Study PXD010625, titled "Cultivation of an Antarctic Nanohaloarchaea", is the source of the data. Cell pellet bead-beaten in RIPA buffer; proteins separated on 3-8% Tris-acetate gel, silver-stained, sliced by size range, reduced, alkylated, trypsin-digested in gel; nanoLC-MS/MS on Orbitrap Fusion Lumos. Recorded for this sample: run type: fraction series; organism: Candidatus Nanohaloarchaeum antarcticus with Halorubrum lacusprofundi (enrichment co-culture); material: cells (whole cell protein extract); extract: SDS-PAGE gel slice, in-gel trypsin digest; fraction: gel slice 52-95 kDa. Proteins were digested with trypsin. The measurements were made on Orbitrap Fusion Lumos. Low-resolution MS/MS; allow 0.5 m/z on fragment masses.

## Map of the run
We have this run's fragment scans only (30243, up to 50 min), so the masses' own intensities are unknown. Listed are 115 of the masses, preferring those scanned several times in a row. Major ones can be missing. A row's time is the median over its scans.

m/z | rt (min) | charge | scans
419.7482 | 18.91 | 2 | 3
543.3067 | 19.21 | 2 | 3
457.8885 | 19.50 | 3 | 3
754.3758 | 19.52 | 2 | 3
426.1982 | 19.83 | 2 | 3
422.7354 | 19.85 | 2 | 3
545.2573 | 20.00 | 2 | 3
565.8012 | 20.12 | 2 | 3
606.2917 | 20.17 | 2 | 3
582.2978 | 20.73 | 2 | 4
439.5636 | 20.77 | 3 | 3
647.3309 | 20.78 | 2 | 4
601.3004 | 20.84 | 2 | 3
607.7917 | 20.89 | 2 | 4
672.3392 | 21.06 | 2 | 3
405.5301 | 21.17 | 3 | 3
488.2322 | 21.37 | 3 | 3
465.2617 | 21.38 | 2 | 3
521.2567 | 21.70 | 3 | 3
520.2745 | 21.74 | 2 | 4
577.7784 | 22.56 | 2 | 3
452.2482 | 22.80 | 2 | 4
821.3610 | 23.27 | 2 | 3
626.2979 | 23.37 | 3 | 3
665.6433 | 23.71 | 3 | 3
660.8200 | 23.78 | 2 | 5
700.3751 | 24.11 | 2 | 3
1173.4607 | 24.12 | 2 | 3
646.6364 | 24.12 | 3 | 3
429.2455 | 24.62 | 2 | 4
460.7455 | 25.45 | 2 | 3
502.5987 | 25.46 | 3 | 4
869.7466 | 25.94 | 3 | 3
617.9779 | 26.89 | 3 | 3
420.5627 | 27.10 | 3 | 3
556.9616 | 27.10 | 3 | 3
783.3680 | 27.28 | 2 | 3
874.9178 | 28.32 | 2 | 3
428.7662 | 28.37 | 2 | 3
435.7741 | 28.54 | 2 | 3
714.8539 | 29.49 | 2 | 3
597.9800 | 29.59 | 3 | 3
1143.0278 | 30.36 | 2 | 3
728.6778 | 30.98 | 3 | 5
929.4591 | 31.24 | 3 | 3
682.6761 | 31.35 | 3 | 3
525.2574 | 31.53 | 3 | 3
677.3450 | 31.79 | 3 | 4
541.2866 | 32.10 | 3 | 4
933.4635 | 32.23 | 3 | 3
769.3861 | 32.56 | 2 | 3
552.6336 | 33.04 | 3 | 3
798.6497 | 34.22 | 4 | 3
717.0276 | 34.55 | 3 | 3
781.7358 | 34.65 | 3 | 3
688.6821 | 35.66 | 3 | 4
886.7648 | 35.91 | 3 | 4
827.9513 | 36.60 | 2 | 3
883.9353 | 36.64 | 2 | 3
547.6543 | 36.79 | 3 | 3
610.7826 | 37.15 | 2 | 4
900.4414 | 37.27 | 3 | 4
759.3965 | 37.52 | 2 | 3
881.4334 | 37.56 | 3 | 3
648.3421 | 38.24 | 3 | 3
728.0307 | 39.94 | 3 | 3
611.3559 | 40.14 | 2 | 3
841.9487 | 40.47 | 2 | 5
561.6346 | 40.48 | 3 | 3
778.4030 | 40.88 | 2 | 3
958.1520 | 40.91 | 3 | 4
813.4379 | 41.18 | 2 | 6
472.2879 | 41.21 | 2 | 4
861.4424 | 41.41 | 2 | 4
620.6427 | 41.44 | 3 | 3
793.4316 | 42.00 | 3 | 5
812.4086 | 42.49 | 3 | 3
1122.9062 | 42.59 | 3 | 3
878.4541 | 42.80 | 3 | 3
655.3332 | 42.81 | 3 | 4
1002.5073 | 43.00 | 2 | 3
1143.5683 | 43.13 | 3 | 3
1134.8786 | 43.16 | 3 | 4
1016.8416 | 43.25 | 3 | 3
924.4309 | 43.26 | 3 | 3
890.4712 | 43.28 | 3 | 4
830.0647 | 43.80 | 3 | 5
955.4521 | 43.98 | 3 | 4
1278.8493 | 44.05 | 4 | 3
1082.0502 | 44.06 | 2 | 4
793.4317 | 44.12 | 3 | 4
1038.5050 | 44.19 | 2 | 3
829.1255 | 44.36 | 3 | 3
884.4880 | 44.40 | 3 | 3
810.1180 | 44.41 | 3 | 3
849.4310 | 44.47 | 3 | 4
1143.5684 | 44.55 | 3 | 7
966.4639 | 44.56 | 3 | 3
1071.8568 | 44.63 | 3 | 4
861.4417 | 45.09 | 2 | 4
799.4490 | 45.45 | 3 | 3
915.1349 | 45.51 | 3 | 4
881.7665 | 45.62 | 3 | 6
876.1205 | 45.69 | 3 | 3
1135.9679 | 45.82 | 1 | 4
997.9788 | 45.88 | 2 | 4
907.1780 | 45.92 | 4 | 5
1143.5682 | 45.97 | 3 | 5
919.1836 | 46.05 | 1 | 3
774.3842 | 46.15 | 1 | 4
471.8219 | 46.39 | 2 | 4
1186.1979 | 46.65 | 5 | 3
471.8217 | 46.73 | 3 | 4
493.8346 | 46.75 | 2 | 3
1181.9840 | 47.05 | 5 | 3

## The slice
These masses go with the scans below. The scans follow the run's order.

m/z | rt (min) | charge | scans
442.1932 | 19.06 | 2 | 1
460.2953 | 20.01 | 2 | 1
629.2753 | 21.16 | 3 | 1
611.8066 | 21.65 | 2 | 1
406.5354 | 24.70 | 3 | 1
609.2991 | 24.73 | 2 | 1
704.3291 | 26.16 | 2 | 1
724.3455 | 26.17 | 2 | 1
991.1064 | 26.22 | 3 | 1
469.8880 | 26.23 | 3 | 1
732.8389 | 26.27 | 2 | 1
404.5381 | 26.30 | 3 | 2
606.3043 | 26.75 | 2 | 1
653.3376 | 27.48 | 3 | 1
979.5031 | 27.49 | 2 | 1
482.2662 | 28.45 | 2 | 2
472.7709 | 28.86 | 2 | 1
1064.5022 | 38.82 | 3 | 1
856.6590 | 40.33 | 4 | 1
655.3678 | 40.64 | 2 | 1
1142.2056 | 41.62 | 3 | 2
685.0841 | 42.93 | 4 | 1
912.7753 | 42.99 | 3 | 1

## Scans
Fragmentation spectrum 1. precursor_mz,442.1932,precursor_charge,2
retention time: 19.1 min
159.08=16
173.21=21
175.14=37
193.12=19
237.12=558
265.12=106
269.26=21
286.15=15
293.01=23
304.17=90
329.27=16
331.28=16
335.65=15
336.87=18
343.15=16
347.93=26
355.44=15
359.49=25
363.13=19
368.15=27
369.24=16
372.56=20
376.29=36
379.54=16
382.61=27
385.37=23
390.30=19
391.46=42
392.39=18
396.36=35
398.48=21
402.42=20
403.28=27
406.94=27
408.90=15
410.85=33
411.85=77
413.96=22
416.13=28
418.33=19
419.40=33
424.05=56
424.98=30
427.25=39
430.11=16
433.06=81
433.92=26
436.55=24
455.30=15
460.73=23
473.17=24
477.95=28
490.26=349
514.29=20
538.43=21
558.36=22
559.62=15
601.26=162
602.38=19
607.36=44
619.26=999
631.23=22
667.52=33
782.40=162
Best hit: TYEGEER
Est. probability: 99%
Other possibilities: none
Marked peaks:
y1: 175.14
y2: 304.17
y4: 490.26
y5: 619.26
y6: 782.40
b2: 265.12
y4-17: 473.17
y5-18: 601.26
a2: 237.12
y5-18 iso1: 602.38

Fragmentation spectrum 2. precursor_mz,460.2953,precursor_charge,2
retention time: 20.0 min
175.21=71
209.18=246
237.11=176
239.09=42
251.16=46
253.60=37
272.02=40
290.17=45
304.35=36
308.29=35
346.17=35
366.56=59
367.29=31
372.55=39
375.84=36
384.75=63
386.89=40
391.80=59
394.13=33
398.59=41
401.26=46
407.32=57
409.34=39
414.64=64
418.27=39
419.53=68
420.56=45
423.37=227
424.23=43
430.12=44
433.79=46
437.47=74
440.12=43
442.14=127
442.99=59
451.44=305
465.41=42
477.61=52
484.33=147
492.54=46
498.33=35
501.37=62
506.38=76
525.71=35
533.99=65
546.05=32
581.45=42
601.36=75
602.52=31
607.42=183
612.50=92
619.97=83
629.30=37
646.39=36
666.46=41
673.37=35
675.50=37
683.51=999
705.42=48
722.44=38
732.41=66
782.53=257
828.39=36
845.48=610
Best hit: HVAKPLVR
Est. probability: 99%
Other possibilities: none
Marked peaks:
y1: 175.21
y4: 484.33
y5: 612.50
y6: 683.51
y7: 782.53
b2: 237.11
b3: 308.29
b6: 646.39
y6-17: 666.46
b3-18: 290.17
b4-18: 418.27
a2: 209.18
precursor-18^2+: 451.44

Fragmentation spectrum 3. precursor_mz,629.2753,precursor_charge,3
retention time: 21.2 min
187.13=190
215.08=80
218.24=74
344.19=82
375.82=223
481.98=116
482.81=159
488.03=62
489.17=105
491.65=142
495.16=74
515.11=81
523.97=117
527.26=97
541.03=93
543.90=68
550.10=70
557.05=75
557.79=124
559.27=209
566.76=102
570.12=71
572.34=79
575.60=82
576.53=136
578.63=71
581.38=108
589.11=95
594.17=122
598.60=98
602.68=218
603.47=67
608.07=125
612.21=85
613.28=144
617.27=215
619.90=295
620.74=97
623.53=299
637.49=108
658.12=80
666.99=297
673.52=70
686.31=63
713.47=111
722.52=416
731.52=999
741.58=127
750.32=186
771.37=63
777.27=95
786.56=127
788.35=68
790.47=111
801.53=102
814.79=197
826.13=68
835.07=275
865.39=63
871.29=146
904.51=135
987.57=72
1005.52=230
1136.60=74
Best hit: RPDEDHMTYEAHADAK
Est. probability: 99%
Other possibilities: none
Marked peaks:
y2: 218.24
y8: 904.51
y9: 1005.52
y10: 1136.60
y11^2+: 637.49
y15^2+: 865.39
b5: 613.28
b6: 750.32
b6^2+: 375.82
b8^2+: 491.65
b11^2+: 673.52
b13^2+: 777.27
b14^2+: 835.07
y9-18: 987.57
b8-18^2+: 482.81
precursor-18^3+: 623.53

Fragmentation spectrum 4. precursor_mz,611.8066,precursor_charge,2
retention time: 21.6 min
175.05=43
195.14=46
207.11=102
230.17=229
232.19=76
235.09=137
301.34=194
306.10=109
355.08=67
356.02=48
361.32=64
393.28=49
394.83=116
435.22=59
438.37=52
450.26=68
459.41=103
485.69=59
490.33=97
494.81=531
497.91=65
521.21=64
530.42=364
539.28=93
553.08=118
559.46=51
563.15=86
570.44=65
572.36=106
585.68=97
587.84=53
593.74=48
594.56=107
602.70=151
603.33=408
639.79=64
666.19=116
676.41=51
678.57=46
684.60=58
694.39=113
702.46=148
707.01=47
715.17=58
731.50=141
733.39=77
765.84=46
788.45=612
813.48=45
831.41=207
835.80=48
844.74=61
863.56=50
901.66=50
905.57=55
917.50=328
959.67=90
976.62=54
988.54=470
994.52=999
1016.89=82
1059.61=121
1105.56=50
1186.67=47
Best hit: no reliable match

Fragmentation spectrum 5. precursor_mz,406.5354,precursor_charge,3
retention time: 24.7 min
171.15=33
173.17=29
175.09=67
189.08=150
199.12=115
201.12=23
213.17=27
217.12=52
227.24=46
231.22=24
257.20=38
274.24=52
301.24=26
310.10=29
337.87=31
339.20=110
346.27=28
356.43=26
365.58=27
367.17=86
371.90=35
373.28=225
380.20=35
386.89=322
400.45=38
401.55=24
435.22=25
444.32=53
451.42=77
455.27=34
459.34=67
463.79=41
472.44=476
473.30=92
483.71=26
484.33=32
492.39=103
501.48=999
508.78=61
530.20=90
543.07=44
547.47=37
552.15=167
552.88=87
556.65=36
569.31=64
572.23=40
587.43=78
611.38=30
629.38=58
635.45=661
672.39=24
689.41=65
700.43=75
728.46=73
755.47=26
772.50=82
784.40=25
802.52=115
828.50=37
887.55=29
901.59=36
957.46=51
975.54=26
Best hit: DTGGDHYVVVR
Est. probability: 99%
Other possibilities: none
Marked peaks:
y1: 175.09
y3: 373.28
y4: 472.44
y5: 635.45
y6: 772.50
y6^2+: 386.89
y7: 887.55
y7^2+: 444.32
y9^2+: 501.48
y10^2+: 552.15
b2: 217.12
y9-18^2+: 492.39
b2-18: 199.12
a2: 189.08
y4 iso1: 473.30

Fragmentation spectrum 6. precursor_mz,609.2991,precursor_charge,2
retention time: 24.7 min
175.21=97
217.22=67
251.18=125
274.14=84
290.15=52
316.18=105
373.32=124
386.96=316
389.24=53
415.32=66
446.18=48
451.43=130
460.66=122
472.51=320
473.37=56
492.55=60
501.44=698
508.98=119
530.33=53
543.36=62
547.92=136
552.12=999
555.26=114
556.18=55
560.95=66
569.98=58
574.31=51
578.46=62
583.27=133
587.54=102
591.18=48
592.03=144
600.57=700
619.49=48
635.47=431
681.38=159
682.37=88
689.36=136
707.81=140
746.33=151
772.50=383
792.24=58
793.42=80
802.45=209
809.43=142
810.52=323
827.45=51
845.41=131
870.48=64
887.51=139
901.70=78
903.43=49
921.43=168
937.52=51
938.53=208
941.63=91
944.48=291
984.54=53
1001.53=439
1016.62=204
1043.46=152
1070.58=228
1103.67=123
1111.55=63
The same neutral mass as scan 5, at another charge and at about the same time. Shared peaks include that scan's y3, y4, y5, y6, y6^2+, y7, y9^2+ and y10^2+.
Best hit: DTGGDHYVVVR
Est. probability: 99%
Other possibilities: none
Marked peaks:
y1: 175.21
y3: 373.32
y4: 472.51
y5: 635.47
y6: 772.50
y6^2+: 386.96
y7: 887.51
y9: 1001.53
y9^2+: 501.44
y10^2+: 552.12
b2: 217.22
b5: 446.18
b6: 583.27
b7: 746.33
b8: 845.41
b10: 1043.46
y7-17: 870.48
y9-17: 984.54
b8-18: 827.45
a6: 555.26
b3 or y2: 274.14
b9 or y8: 944.48
precursor-18^2+: 600.57
y4 iso1: 473.37

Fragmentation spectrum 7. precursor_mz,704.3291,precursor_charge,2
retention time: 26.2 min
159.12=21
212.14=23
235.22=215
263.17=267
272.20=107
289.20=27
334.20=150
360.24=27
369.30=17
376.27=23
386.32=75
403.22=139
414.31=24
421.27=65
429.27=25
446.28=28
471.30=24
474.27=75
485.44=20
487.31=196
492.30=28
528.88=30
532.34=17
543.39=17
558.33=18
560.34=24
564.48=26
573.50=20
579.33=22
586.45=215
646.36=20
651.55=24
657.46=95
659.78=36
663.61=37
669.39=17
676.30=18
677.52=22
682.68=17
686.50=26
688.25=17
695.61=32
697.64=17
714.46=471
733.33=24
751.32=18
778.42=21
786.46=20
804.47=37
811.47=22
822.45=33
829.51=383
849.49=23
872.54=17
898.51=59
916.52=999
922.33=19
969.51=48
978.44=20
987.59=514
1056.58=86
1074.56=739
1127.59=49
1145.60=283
Best hit: DFASASDGAVTNPR
Est. probability: 99%
Other possibilities: none
Marked peaks:
y2: 272.20
y3: 386.32
y4: 487.31
y5: 586.45
y6: 657.46
y7: 714.46
y8: 829.51
y9: 916.52
y10: 987.59
y11: 1074.56
y12: 1145.60
b2: 263.17
b3: 334.20
b4: 421.27
b5: 492.30
b6: 579.33
b8: 751.32
b9: 822.45
y8-18: 811.47
y9-18: 898.51
y10-18: 969.51
y11-18: 1056.58
y12-18: 1127.59
b4-18: 403.22
b5-18: 474.27
b7-18: 676.30
b8-18: 733.33
b9-18: 804.47
a2: 235.22

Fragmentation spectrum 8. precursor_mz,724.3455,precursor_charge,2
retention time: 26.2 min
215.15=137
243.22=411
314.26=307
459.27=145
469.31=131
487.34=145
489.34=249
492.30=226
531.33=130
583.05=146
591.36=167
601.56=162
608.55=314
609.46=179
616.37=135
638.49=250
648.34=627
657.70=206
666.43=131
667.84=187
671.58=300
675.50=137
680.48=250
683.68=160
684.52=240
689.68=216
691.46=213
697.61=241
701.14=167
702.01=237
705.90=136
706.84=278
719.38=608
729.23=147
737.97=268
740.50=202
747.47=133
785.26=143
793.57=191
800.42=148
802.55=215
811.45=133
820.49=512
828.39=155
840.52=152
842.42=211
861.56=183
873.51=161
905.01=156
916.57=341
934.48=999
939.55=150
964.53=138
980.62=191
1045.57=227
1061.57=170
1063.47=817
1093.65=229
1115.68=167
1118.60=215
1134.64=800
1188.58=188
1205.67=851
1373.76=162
Best hit: LEAAENTAGVEGMR
Est. probability: 99%
Other possibilities: none
Marked peaks:
y4: 492.30
y5: 591.36
y6: 648.34
y7: 719.38
y8: 820.49
y9: 934.48
y10: 1063.47
y11: 1134.64
y12: 1205.67
y13^2+: 667.84
b2: 243.22
b3: 314.26
b8: 800.42
y10-18: 1045.57
y12-17: 1188.58
b9-17: 840.52
b10-17: 939.55
a2: 215.15

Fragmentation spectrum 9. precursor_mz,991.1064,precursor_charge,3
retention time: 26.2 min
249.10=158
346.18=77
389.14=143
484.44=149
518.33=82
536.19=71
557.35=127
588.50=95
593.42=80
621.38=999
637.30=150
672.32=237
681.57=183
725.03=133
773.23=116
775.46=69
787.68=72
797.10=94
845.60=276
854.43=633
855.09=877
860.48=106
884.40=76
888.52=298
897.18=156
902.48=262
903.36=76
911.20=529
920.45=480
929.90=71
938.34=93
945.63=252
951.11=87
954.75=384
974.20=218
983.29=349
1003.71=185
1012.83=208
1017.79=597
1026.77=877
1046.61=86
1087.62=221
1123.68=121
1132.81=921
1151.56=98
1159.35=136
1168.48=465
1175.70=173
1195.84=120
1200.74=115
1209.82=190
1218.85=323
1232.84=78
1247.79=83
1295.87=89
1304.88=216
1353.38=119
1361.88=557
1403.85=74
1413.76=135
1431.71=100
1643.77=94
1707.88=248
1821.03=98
Best hit: VRVEHPGIGTEGESGSDISGSPDATGDDTE
Est. probability: 99%
Other possibilities: none
Marked peaks:
y2: 249.10
y5: 536.19
y6: 637.30
y9: 920.45
y12: 1151.56
b4: 484.44
b5: 621.38
b7: 775.46
b8: 888.52
b9: 945.63
b10: 1046.61
b11: 1175.70
b11^2+: 588.50
b12: 1232.84
b13^2+: 681.57
b16^2+: 797.10
b17: 1707.88
b17^2+: 854.43
b18: 1821.03
b18^2+: 911.20
b19^2+: 954.75
b20^2+: 983.29
b21^2+: 1026.77
b23^2+: 1132.81
b24^2+: 1168.48
b25^2+: 1218.85
b27^2+: 1304.88
y3-18: 346.18
y5-18: 518.33
b14-17: 1431.71
b17-18^2+: 845.60
b20-18^2+: 974.20
b21-18^2+: 1017.79
b23-18^2+: 1123.68
b24-18^2+: 1159.35
b25-18^2+: 1209.82
b27-18^2+: 1295.87
b28-18^2+: 1353.38
b29-18^2+: 1403.85
a5: 593.42
b14^2+ or y15-18^2+: 725.03
b13 or b28^2+: 1361.88

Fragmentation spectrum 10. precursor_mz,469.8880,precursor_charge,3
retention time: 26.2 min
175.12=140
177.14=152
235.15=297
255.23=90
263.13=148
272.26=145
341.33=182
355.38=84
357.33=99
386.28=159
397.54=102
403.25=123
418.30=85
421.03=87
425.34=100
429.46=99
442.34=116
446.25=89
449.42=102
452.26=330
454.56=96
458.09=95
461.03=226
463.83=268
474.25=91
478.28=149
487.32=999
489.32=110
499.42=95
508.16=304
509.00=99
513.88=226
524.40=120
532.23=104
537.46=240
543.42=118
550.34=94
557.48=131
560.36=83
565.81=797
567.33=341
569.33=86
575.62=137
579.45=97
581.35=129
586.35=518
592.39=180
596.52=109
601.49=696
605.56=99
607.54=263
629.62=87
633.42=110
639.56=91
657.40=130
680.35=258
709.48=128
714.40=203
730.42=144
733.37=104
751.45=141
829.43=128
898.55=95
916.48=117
Same neutral mass as scan 7, in a different charge state and at about the same time. The peaks in common include scan 7's y2, y3, y4, y5, y6, y7, y8 and y9.
Best hit: DFASASDGAVTNPR
Est. probability: 99%
Other possibilities: none
Marked peaks:
y1: 175.12
y2: 272.26
y3: 386.28
y4: 487.32
y5: 586.35
y6: 657.40
y7: 714.40
y8: 829.43
y9: 916.48
b2: 263.13
y2-17: 255.23
b5-18: 474.25
b10-18^2+: 452.26
a2: 235.15

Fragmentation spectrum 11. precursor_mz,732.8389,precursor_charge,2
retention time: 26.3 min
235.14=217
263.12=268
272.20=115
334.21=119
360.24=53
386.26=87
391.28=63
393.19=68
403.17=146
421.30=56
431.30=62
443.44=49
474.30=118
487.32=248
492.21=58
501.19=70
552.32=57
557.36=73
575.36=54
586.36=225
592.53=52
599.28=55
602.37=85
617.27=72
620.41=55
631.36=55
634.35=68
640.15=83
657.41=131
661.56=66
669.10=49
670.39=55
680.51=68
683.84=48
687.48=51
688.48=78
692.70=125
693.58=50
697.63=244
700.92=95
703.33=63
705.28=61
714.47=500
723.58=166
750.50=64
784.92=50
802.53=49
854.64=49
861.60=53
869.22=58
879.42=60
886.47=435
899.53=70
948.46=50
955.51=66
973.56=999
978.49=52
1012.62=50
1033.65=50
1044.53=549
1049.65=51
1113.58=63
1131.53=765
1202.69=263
Compared with scan 7, the neutral mass is about 57.02 Da heavier. Shared peaks include scan 7's b4, b5, y2, y3, y4, y5, y6 and y7. Shifted by that mass: that scan's b9 to 879.42, y8 to 886.47, y9 to 973.56, y10 to 1044.53, y11 to 1131.53.
Best hit: DFASASD[Carbamidomethyl]GAVTNPR
Est. probability: 90%
Other possibilities: none
Marked peaks:
y2: 272.20
y3: 386.26
y4: 487.32
y5: 586.36
y6: 657.41
y7: 714.47
y8: 886.47
y9: 973.56
y10: 1044.53
y11: 1131.53
y12: 1202.69
b2: 263.12
b3: 334.21
b4: 421.30
b5: 492.21
b9: 879.42
b10: 978.49
y9-18: 955.51
y11-18: 1113.58
b4-18: 403.17
b5-18: 474.30
a2: 235.14
a4: 393.19

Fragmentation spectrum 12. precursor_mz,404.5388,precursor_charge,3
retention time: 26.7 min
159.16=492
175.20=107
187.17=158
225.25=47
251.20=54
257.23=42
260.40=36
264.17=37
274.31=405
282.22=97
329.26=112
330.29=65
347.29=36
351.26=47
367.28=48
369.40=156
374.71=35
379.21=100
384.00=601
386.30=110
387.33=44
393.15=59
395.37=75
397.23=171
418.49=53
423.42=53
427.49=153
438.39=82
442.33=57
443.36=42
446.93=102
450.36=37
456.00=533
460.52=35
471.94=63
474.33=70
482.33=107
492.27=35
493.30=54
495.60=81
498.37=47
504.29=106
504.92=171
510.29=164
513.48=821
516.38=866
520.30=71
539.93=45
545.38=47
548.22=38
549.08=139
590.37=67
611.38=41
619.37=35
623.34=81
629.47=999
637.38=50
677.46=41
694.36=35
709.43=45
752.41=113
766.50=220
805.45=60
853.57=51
Best hit: DADGSHLIEVR
Est. probability: 99%
Other possibilities: none
Marked peaks:
y1: 175.20
y2: 274.31
y4: 516.38
y5: 629.47
y6: 766.50
y6^2+: 384.00
y7: 853.57
y7^2+: 427.49
y8^2+: 456.00
y9^2+: 513.48
y10^2+: 549.08
b2: 187.17
y2-17: 257.23
y3-17: 386.30
y4-18: 498.37
y8-18^2+: 446.93
y9-18^2+: 504.29
b10-18^2+: 510.29
a2: 159.16

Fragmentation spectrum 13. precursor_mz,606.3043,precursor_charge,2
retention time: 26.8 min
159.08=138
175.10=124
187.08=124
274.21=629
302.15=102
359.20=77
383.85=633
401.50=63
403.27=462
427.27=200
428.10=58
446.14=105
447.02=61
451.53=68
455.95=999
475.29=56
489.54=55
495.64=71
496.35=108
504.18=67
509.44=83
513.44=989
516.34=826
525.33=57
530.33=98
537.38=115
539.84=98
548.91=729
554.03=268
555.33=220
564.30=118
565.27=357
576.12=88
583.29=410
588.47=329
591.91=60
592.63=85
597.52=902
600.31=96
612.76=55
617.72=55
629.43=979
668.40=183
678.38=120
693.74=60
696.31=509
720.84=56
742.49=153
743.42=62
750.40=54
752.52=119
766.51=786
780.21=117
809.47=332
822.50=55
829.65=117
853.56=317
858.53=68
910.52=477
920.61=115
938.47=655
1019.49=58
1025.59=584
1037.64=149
The same neutral mass as scan 12, at another charge and at about the same time. Shared peaks include scan 12's y5, y6, y6^2+, y7, y7^2+, y8^2+, y9^2+ and y10^2+.
Best hit: DADGSHLIEVR
Est. probability: 99%
Other possibilities: none
Marked peaks:
y1: 175.10
y2: 274.21
y3: 403.27
y4: 516.34
y5: 629.43
y6: 766.51
y6^2+: 383.85
y7: 853.56
y7^2+: 427.27
y8: 910.52
y8^2+: 455.95
y9: 1025.59
y9^2+: 513.44
y10^2+: 548.91
b2: 187.08
b3: 302.15
b4: 359.20
b5: 446.14
b6: 583.29
b7: 696.31
b8: 809.47
b9: 938.47
b10: 1037.64
y10-18^2+: 539.84
b6-18: 565.27
b7-18: 678.38
b10-18: 1019.49
a2: 159.08
precursor-18^2+: 597.52

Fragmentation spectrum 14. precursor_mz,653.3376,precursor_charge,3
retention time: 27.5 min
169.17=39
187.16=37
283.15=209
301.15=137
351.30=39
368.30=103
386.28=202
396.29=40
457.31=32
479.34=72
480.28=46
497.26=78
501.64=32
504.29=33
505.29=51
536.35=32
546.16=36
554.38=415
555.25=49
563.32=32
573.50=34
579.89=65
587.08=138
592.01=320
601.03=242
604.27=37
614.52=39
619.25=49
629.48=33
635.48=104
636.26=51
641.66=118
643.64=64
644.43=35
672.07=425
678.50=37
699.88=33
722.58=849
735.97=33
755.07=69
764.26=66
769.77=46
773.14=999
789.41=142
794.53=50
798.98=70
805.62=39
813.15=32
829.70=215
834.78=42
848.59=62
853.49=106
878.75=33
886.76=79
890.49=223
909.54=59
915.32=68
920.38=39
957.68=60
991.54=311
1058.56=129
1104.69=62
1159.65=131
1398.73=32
Best hit: EGNLTTGIYRPSDPAPAAK
Est. probability: 99%
Other possibilities: none
Marked peaks:
y4: 386.28
y5: 457.31
y6: 554.38
y9: 853.49
y10^2+: 505.29
y11^2+: 587.08
y12^2+: 643.64
y13^2+: 672.07
y14^2+: 722.58
y15^2+: 773.14
y16^2+: 829.70
y17^2+: 886.76
y18^2+: 915.32
b2: 187.16
b3: 301.15
y4-18: 368.30
y6-18: 536.35
b2-18: 169.17
b3-18: 283.15
b4-18: 396.29
b5-18: 497.26
y6 iso1: 555.25

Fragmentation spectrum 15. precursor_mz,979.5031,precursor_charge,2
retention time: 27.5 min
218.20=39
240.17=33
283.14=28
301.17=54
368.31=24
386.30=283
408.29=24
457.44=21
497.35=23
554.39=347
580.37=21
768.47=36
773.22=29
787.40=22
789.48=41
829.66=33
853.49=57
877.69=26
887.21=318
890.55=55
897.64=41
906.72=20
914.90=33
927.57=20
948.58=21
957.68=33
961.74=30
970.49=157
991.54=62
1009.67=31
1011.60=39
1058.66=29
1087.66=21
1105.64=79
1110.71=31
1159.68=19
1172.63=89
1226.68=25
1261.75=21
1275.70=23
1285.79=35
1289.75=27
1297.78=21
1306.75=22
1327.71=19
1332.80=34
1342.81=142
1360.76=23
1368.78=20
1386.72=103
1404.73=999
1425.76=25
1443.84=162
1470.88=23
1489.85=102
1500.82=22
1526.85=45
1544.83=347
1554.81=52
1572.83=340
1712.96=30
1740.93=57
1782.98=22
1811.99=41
The same neutral mass as scan 14, at another charge and at about the same time. Recurring here: scan 14's b3, y4, y5, y6, y9 and y16^2+.
Best hit: EGNLTTGIYRPSDPAPAAK
Est. probability: 99%
Other possibilities: none
Marked peaks:
y2: 218.20
y4: 386.30
y5: 457.44
y6: 554.39
y9: 853.49
y10: 1009.67
y11: 1172.63
y12: 1285.79
y13: 1342.81
y14: 1443.84
y15: 1544.83
y16^2+: 829.66
b3: 301.17
b10: 1105.64
b12: 1289.75
b13: 1404.73
b15: 1572.83
b17: 1740.93
y4-18: 368.31
y10-18: 991.54
y14-18: 1425.76
y15-18: 1526.85
b3-18: 283.14
b5-18: 497.35
b8-18: 768.47
b10-18: 1087.66
b13-18: 1386.72
b15-18: 1554.81
a12: 1261.75
a17: 1712.96
precursor-18^2+: 970.49

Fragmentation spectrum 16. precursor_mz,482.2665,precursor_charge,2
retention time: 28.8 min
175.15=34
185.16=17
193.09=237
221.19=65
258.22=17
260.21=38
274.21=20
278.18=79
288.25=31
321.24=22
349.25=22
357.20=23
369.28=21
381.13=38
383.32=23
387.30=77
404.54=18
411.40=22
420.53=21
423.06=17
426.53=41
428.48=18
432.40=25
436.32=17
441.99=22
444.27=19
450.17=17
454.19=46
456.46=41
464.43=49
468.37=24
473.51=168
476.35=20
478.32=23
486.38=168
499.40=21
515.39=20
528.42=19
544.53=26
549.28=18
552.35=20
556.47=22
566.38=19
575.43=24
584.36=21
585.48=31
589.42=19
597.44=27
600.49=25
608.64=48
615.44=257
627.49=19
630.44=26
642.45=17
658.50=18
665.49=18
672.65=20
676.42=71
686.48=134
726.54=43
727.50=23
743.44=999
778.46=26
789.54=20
Best hit: GYGAEVVLR
Est. probability: 99%
Other possibilities: none
Marked peaks:
y1: 175.15
y2: 288.25
y3: 387.30
y4: 486.38
y5: 615.44
y6: 686.48
y7: 743.44
b2: 221.19
b3: 278.18
b4: 349.25
b5: 478.32
b7: 676.42
y3-18: 369.28
y4-18: 468.37
y5-18: 597.44
y7-17: 726.54
b3-18: 260.21
a2: 193.09
a4: 321.24
precursor-18^2+: 473.51
y7-17 iso1: 727.50

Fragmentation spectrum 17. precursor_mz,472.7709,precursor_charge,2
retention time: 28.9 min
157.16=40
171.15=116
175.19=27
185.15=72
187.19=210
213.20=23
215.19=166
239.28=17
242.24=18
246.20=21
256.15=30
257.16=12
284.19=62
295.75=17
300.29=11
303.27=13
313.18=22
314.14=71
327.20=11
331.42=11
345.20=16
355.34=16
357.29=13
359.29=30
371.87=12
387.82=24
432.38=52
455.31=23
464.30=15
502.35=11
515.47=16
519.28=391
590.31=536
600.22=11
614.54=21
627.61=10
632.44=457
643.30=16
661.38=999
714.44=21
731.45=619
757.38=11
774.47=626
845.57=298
Best hit: VAIAAC[Carbamidomethyl]LAR
Est. probability: 99%
Other possibilities: none
Marked peaks:
y1: 175.19
y2: 246.20
y3: 359.29
y4: 519.28
y5: 590.31
y6: 661.38
y7: 774.47
y7^2+: 387.82
y8: 845.57
b2: 171.15
b3: 284.19
y1-18: 157.16
a3: 256.15

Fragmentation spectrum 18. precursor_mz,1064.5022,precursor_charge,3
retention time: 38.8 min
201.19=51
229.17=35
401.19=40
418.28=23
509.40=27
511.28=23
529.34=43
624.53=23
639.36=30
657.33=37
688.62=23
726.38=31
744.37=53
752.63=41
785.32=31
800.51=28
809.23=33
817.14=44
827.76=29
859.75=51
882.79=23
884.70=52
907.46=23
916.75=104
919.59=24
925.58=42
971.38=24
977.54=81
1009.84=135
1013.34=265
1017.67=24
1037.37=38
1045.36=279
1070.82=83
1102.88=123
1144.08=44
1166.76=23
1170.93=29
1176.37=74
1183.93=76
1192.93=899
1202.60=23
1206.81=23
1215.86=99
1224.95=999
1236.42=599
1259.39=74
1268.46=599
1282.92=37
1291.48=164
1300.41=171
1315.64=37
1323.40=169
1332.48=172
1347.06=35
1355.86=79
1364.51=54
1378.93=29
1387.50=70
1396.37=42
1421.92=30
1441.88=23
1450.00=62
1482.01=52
Best hit: DLGDQQSPFDAWNTLQQTESLPLRM[Oxidation]ER
Est. probability: 99%
Other possibilities: none
Marked peaks:
y8: 1017.67
y8^2+: 509.40
y10^2+: 624.53
y12^2+: 752.63
y15^2+: 916.75
y16^2+: 1009.84
y17^2+: 1045.36
y18^2+: 1102.88
y19^2+: 1176.37
y20^2+: 1224.95
y21^2+: 1268.46
y22^2+: 1332.48
y23^2+: 1396.37
b2: 229.17
b4: 401.19
b5: 529.34
b6: 657.33
b7: 744.37
b22^2+: 1236.42
y20-18^2+: 1215.86
y22-18^2+: 1323.40
b5-18: 511.28
b6-18: 639.36
b7-18: 726.38
b9-17: 971.38

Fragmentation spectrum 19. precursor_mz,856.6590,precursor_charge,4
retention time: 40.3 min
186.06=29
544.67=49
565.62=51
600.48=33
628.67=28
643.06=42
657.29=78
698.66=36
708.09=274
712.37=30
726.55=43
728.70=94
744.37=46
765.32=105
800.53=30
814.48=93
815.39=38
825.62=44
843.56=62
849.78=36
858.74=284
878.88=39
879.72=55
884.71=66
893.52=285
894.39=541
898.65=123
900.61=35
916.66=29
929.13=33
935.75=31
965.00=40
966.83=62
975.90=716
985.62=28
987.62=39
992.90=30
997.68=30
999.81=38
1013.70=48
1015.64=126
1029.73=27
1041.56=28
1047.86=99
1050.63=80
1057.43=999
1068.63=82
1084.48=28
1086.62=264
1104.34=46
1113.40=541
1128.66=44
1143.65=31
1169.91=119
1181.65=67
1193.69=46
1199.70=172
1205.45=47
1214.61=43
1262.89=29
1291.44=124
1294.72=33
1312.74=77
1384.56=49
Best hit: IAVDEESVGDALLYYASVDERDDGLYTTTSR
Est. probability: 99%
Other possibilities: none
Marked peaks:
y6: 728.70
y8: 898.65
y9: 1013.70
y10: 1128.66
y11^2+: 643.06
y13^2+: 765.32
y14^2+: 814.48
y16^2+: 893.52
y19^2+: 1113.40
y20^2+: 1169.91
y21^2+: 1205.45
y22^2+: 1262.89
y23^2+: 1291.44
y24^3+: 894.39
y25^2+: 1384.56
b6: 657.29
b7: 744.37
b8: 843.56
b9: 900.61
b10: 1015.64
b11: 1086.62
b12: 1199.70
b13: 1312.74
b7-18: 726.55
b8-18: 825.62
b11-18: 1068.63
b12-18: 1181.65
b13-18: 1294.72
y28^3+ or y18-18^2+: 1047.86

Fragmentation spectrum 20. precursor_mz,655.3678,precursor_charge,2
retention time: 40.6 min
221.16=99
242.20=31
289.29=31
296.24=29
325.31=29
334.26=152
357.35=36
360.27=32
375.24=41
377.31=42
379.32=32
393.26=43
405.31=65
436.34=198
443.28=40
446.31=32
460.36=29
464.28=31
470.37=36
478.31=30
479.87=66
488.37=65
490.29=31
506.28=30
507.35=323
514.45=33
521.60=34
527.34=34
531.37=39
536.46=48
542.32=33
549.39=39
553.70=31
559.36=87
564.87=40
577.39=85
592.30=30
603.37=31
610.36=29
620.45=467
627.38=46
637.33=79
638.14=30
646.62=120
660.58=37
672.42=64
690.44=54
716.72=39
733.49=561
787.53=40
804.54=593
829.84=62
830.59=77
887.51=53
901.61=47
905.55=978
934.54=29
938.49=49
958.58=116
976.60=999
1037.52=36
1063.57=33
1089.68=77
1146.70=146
Best hit: YGIATAILAGFGR
Est. probability: 99%
Other possibilities: none
Marked peaks:
y3: 379.32
y4: 436.34
y5: 507.35
y6: 620.45
y7: 733.49
y8: 804.54
y9: 905.55
y10: 976.60
y11: 1089.68
y12: 1146.70
b2: 221.16
b3: 334.26
b4: 405.31
b5: 506.28
b6: 577.39
b7: 690.44
y5-17: 490.29
y6-17: 603.37
y8-17: 787.53
y9-18: 887.51
y10-18: 958.58
b5-18: 488.37
b6-18: 559.36
b7-18: 672.42
a4: 377.31
a5: 478.31
a6: 549.39
precursor-18^2+: 646.62

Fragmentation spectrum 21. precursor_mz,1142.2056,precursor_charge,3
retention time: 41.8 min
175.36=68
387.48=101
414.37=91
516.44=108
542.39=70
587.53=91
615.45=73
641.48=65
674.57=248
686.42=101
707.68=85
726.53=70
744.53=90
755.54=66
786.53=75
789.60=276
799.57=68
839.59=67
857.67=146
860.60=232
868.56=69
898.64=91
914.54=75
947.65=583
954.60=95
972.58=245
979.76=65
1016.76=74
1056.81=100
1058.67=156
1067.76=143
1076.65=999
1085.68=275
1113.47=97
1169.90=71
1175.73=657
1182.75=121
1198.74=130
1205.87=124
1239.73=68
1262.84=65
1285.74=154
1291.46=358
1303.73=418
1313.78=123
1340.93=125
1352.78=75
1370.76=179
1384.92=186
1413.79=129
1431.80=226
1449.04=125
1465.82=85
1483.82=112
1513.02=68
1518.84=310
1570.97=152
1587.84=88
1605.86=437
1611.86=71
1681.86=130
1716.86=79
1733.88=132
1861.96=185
Best hit: IAVDEESVGDALLYYASVDERDDGLYTTTSR at M+1
Est. probability: 90%
Other possibilities: none
Marked peaks:
y1: 175.36
y8: 898.64
y12: 1413.79
y12^2+: 707.68
y15^2+: 857.67
y18^2+: 1056.81
y19^2+: 1113.47
y20^2+: 1169.90
y22^2+: 1262.84
y23^2+: 1291.46
y24^2+: 1340.93
y26^2+: 1449.04
y27^2+: 1513.02
y28^2+: 1570.97
b7: 744.53
b7-18: 726.53

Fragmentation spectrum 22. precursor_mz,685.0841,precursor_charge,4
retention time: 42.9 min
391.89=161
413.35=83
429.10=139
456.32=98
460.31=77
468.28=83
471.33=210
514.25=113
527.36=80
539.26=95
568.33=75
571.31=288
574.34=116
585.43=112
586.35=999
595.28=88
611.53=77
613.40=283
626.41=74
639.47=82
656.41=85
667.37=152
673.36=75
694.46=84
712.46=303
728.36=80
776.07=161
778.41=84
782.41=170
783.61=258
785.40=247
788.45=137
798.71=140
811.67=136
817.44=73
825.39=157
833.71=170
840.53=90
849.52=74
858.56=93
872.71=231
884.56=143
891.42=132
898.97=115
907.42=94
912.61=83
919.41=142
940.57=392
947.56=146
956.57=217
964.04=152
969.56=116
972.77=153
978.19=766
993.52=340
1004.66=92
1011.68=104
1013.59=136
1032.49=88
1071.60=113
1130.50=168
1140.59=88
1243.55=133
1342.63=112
Best hit: TPLSDVVLDMVC[Carbamidomethyl]EHFPNPVDAQPR at M+1
Est. probability: 99%
Other possibilities: none
Marked peaks:
y4: 471.33
y5: 586.35
y7: 782.41
y7^2+: 391.89
y9: 993.52
y10: 1140.59
y11^2+: 639.47
y14^2+: 833.71
y15^2+: 898.97
y16^2+: 956.57
b5: 514.25
b6: 613.40
b7: 712.46
b9: 940.57
b10: 1071.60
b15^2+: 872.71
b17^2+: 978.19
y5-18: 568.33
y6-18: 667.37
b7-18: 694.46

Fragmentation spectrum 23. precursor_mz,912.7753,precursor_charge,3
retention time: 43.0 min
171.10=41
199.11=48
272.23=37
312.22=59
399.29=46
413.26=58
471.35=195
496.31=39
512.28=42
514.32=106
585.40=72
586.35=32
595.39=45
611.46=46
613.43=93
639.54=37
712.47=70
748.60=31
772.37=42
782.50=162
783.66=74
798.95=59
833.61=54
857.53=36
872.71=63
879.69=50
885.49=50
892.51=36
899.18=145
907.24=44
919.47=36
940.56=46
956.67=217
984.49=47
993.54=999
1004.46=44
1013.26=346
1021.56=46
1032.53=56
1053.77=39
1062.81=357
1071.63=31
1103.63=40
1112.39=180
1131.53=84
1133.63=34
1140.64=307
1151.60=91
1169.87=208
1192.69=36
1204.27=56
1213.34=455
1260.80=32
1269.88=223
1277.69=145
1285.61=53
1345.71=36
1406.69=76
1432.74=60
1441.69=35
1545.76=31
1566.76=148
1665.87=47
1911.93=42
Best hit: TPLSDVVLDMVC[Carbamidomethyl]EHFPNPVDAQPR
Est. probability: 99%
Other possibilities: none
Marked peaks:
y2: 272.23
y4: 471.35
y7: 782.50
y9: 993.54
y10: 1140.64
y11: 1277.69
y11^2+: 639.54
y12: 1406.69
y13: 1566.76
y14: 1665.87
y14^2+: 833.61
y15^2+: 899.18
y16: 1911.93
y16^2+: 956.67
y17^2+: 1013.26
y18^2+: 1062.81
y19^2+: 1112.39
y20^2+: 1169.87
y21^2+: 1213.34
y22^2+: 1269.88
b2: 199.11
b3: 312.22
b4: 399.29
b5: 514.32
b6: 613.43
b7: 712.47
b9: 940.56
b10: 1071.63
b14^2+: 798.95
b15^2+: 872.71
b20^2+: 1133.63
y21-18^2+: 1204.27
b5-18: 496.31
b6-18: 595.39
b13-18: 1441.69
a2: 171.10
a6: 585.40
y7 iso1: 783.66

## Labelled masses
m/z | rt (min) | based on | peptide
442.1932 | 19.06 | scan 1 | TYEGEER
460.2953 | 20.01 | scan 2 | HVAKPLVR
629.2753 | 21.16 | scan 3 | RPDEDHMTYEAHADAK
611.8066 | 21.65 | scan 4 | no label
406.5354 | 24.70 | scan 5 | DTGGDHYVVVR
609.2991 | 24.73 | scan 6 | DTGGDHYVVVR
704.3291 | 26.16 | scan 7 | DFASASDGAVTNPR
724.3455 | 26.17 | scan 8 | LEAAENTAGVEGMR
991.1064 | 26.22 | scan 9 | VRVEHPGIGTEGESGSDISGSPDATGDDTE
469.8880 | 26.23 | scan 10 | DFASASDGAVTNPR
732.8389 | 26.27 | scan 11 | DFASASD[Carbamidomethyl]GAVTNPR
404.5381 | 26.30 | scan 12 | DADGSHLIEVR
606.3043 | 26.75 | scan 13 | DADGSHLIEVR
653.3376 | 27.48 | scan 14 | EGNLTTGIYRPSDPAPAAK
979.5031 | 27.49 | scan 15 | EGNLTTGIYRPSDPAPAAK
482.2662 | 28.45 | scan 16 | GYGAEVVLR
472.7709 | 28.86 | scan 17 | VAIAAC[Carbamidomethyl]LAR
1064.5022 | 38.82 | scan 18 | DLGDQQSPFDAWNTLQQTESLPLRM[Oxidation]ER
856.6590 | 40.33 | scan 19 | IAVDEESVGDALLYYASVDERDDGLYTTTSR
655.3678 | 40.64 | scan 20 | YGIATAILAGFGR
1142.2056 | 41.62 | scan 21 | IAVDEESVGDALLYYASVDERDDGLYTTTSR at M+1
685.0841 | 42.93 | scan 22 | TPLSDVVLDMVC[Carbamidomethyl]EHFPNPVDAQPR at M+1
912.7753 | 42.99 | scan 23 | TPLSDVVLDMVC[Carbamidomethyl]EHFPNPVDAQPR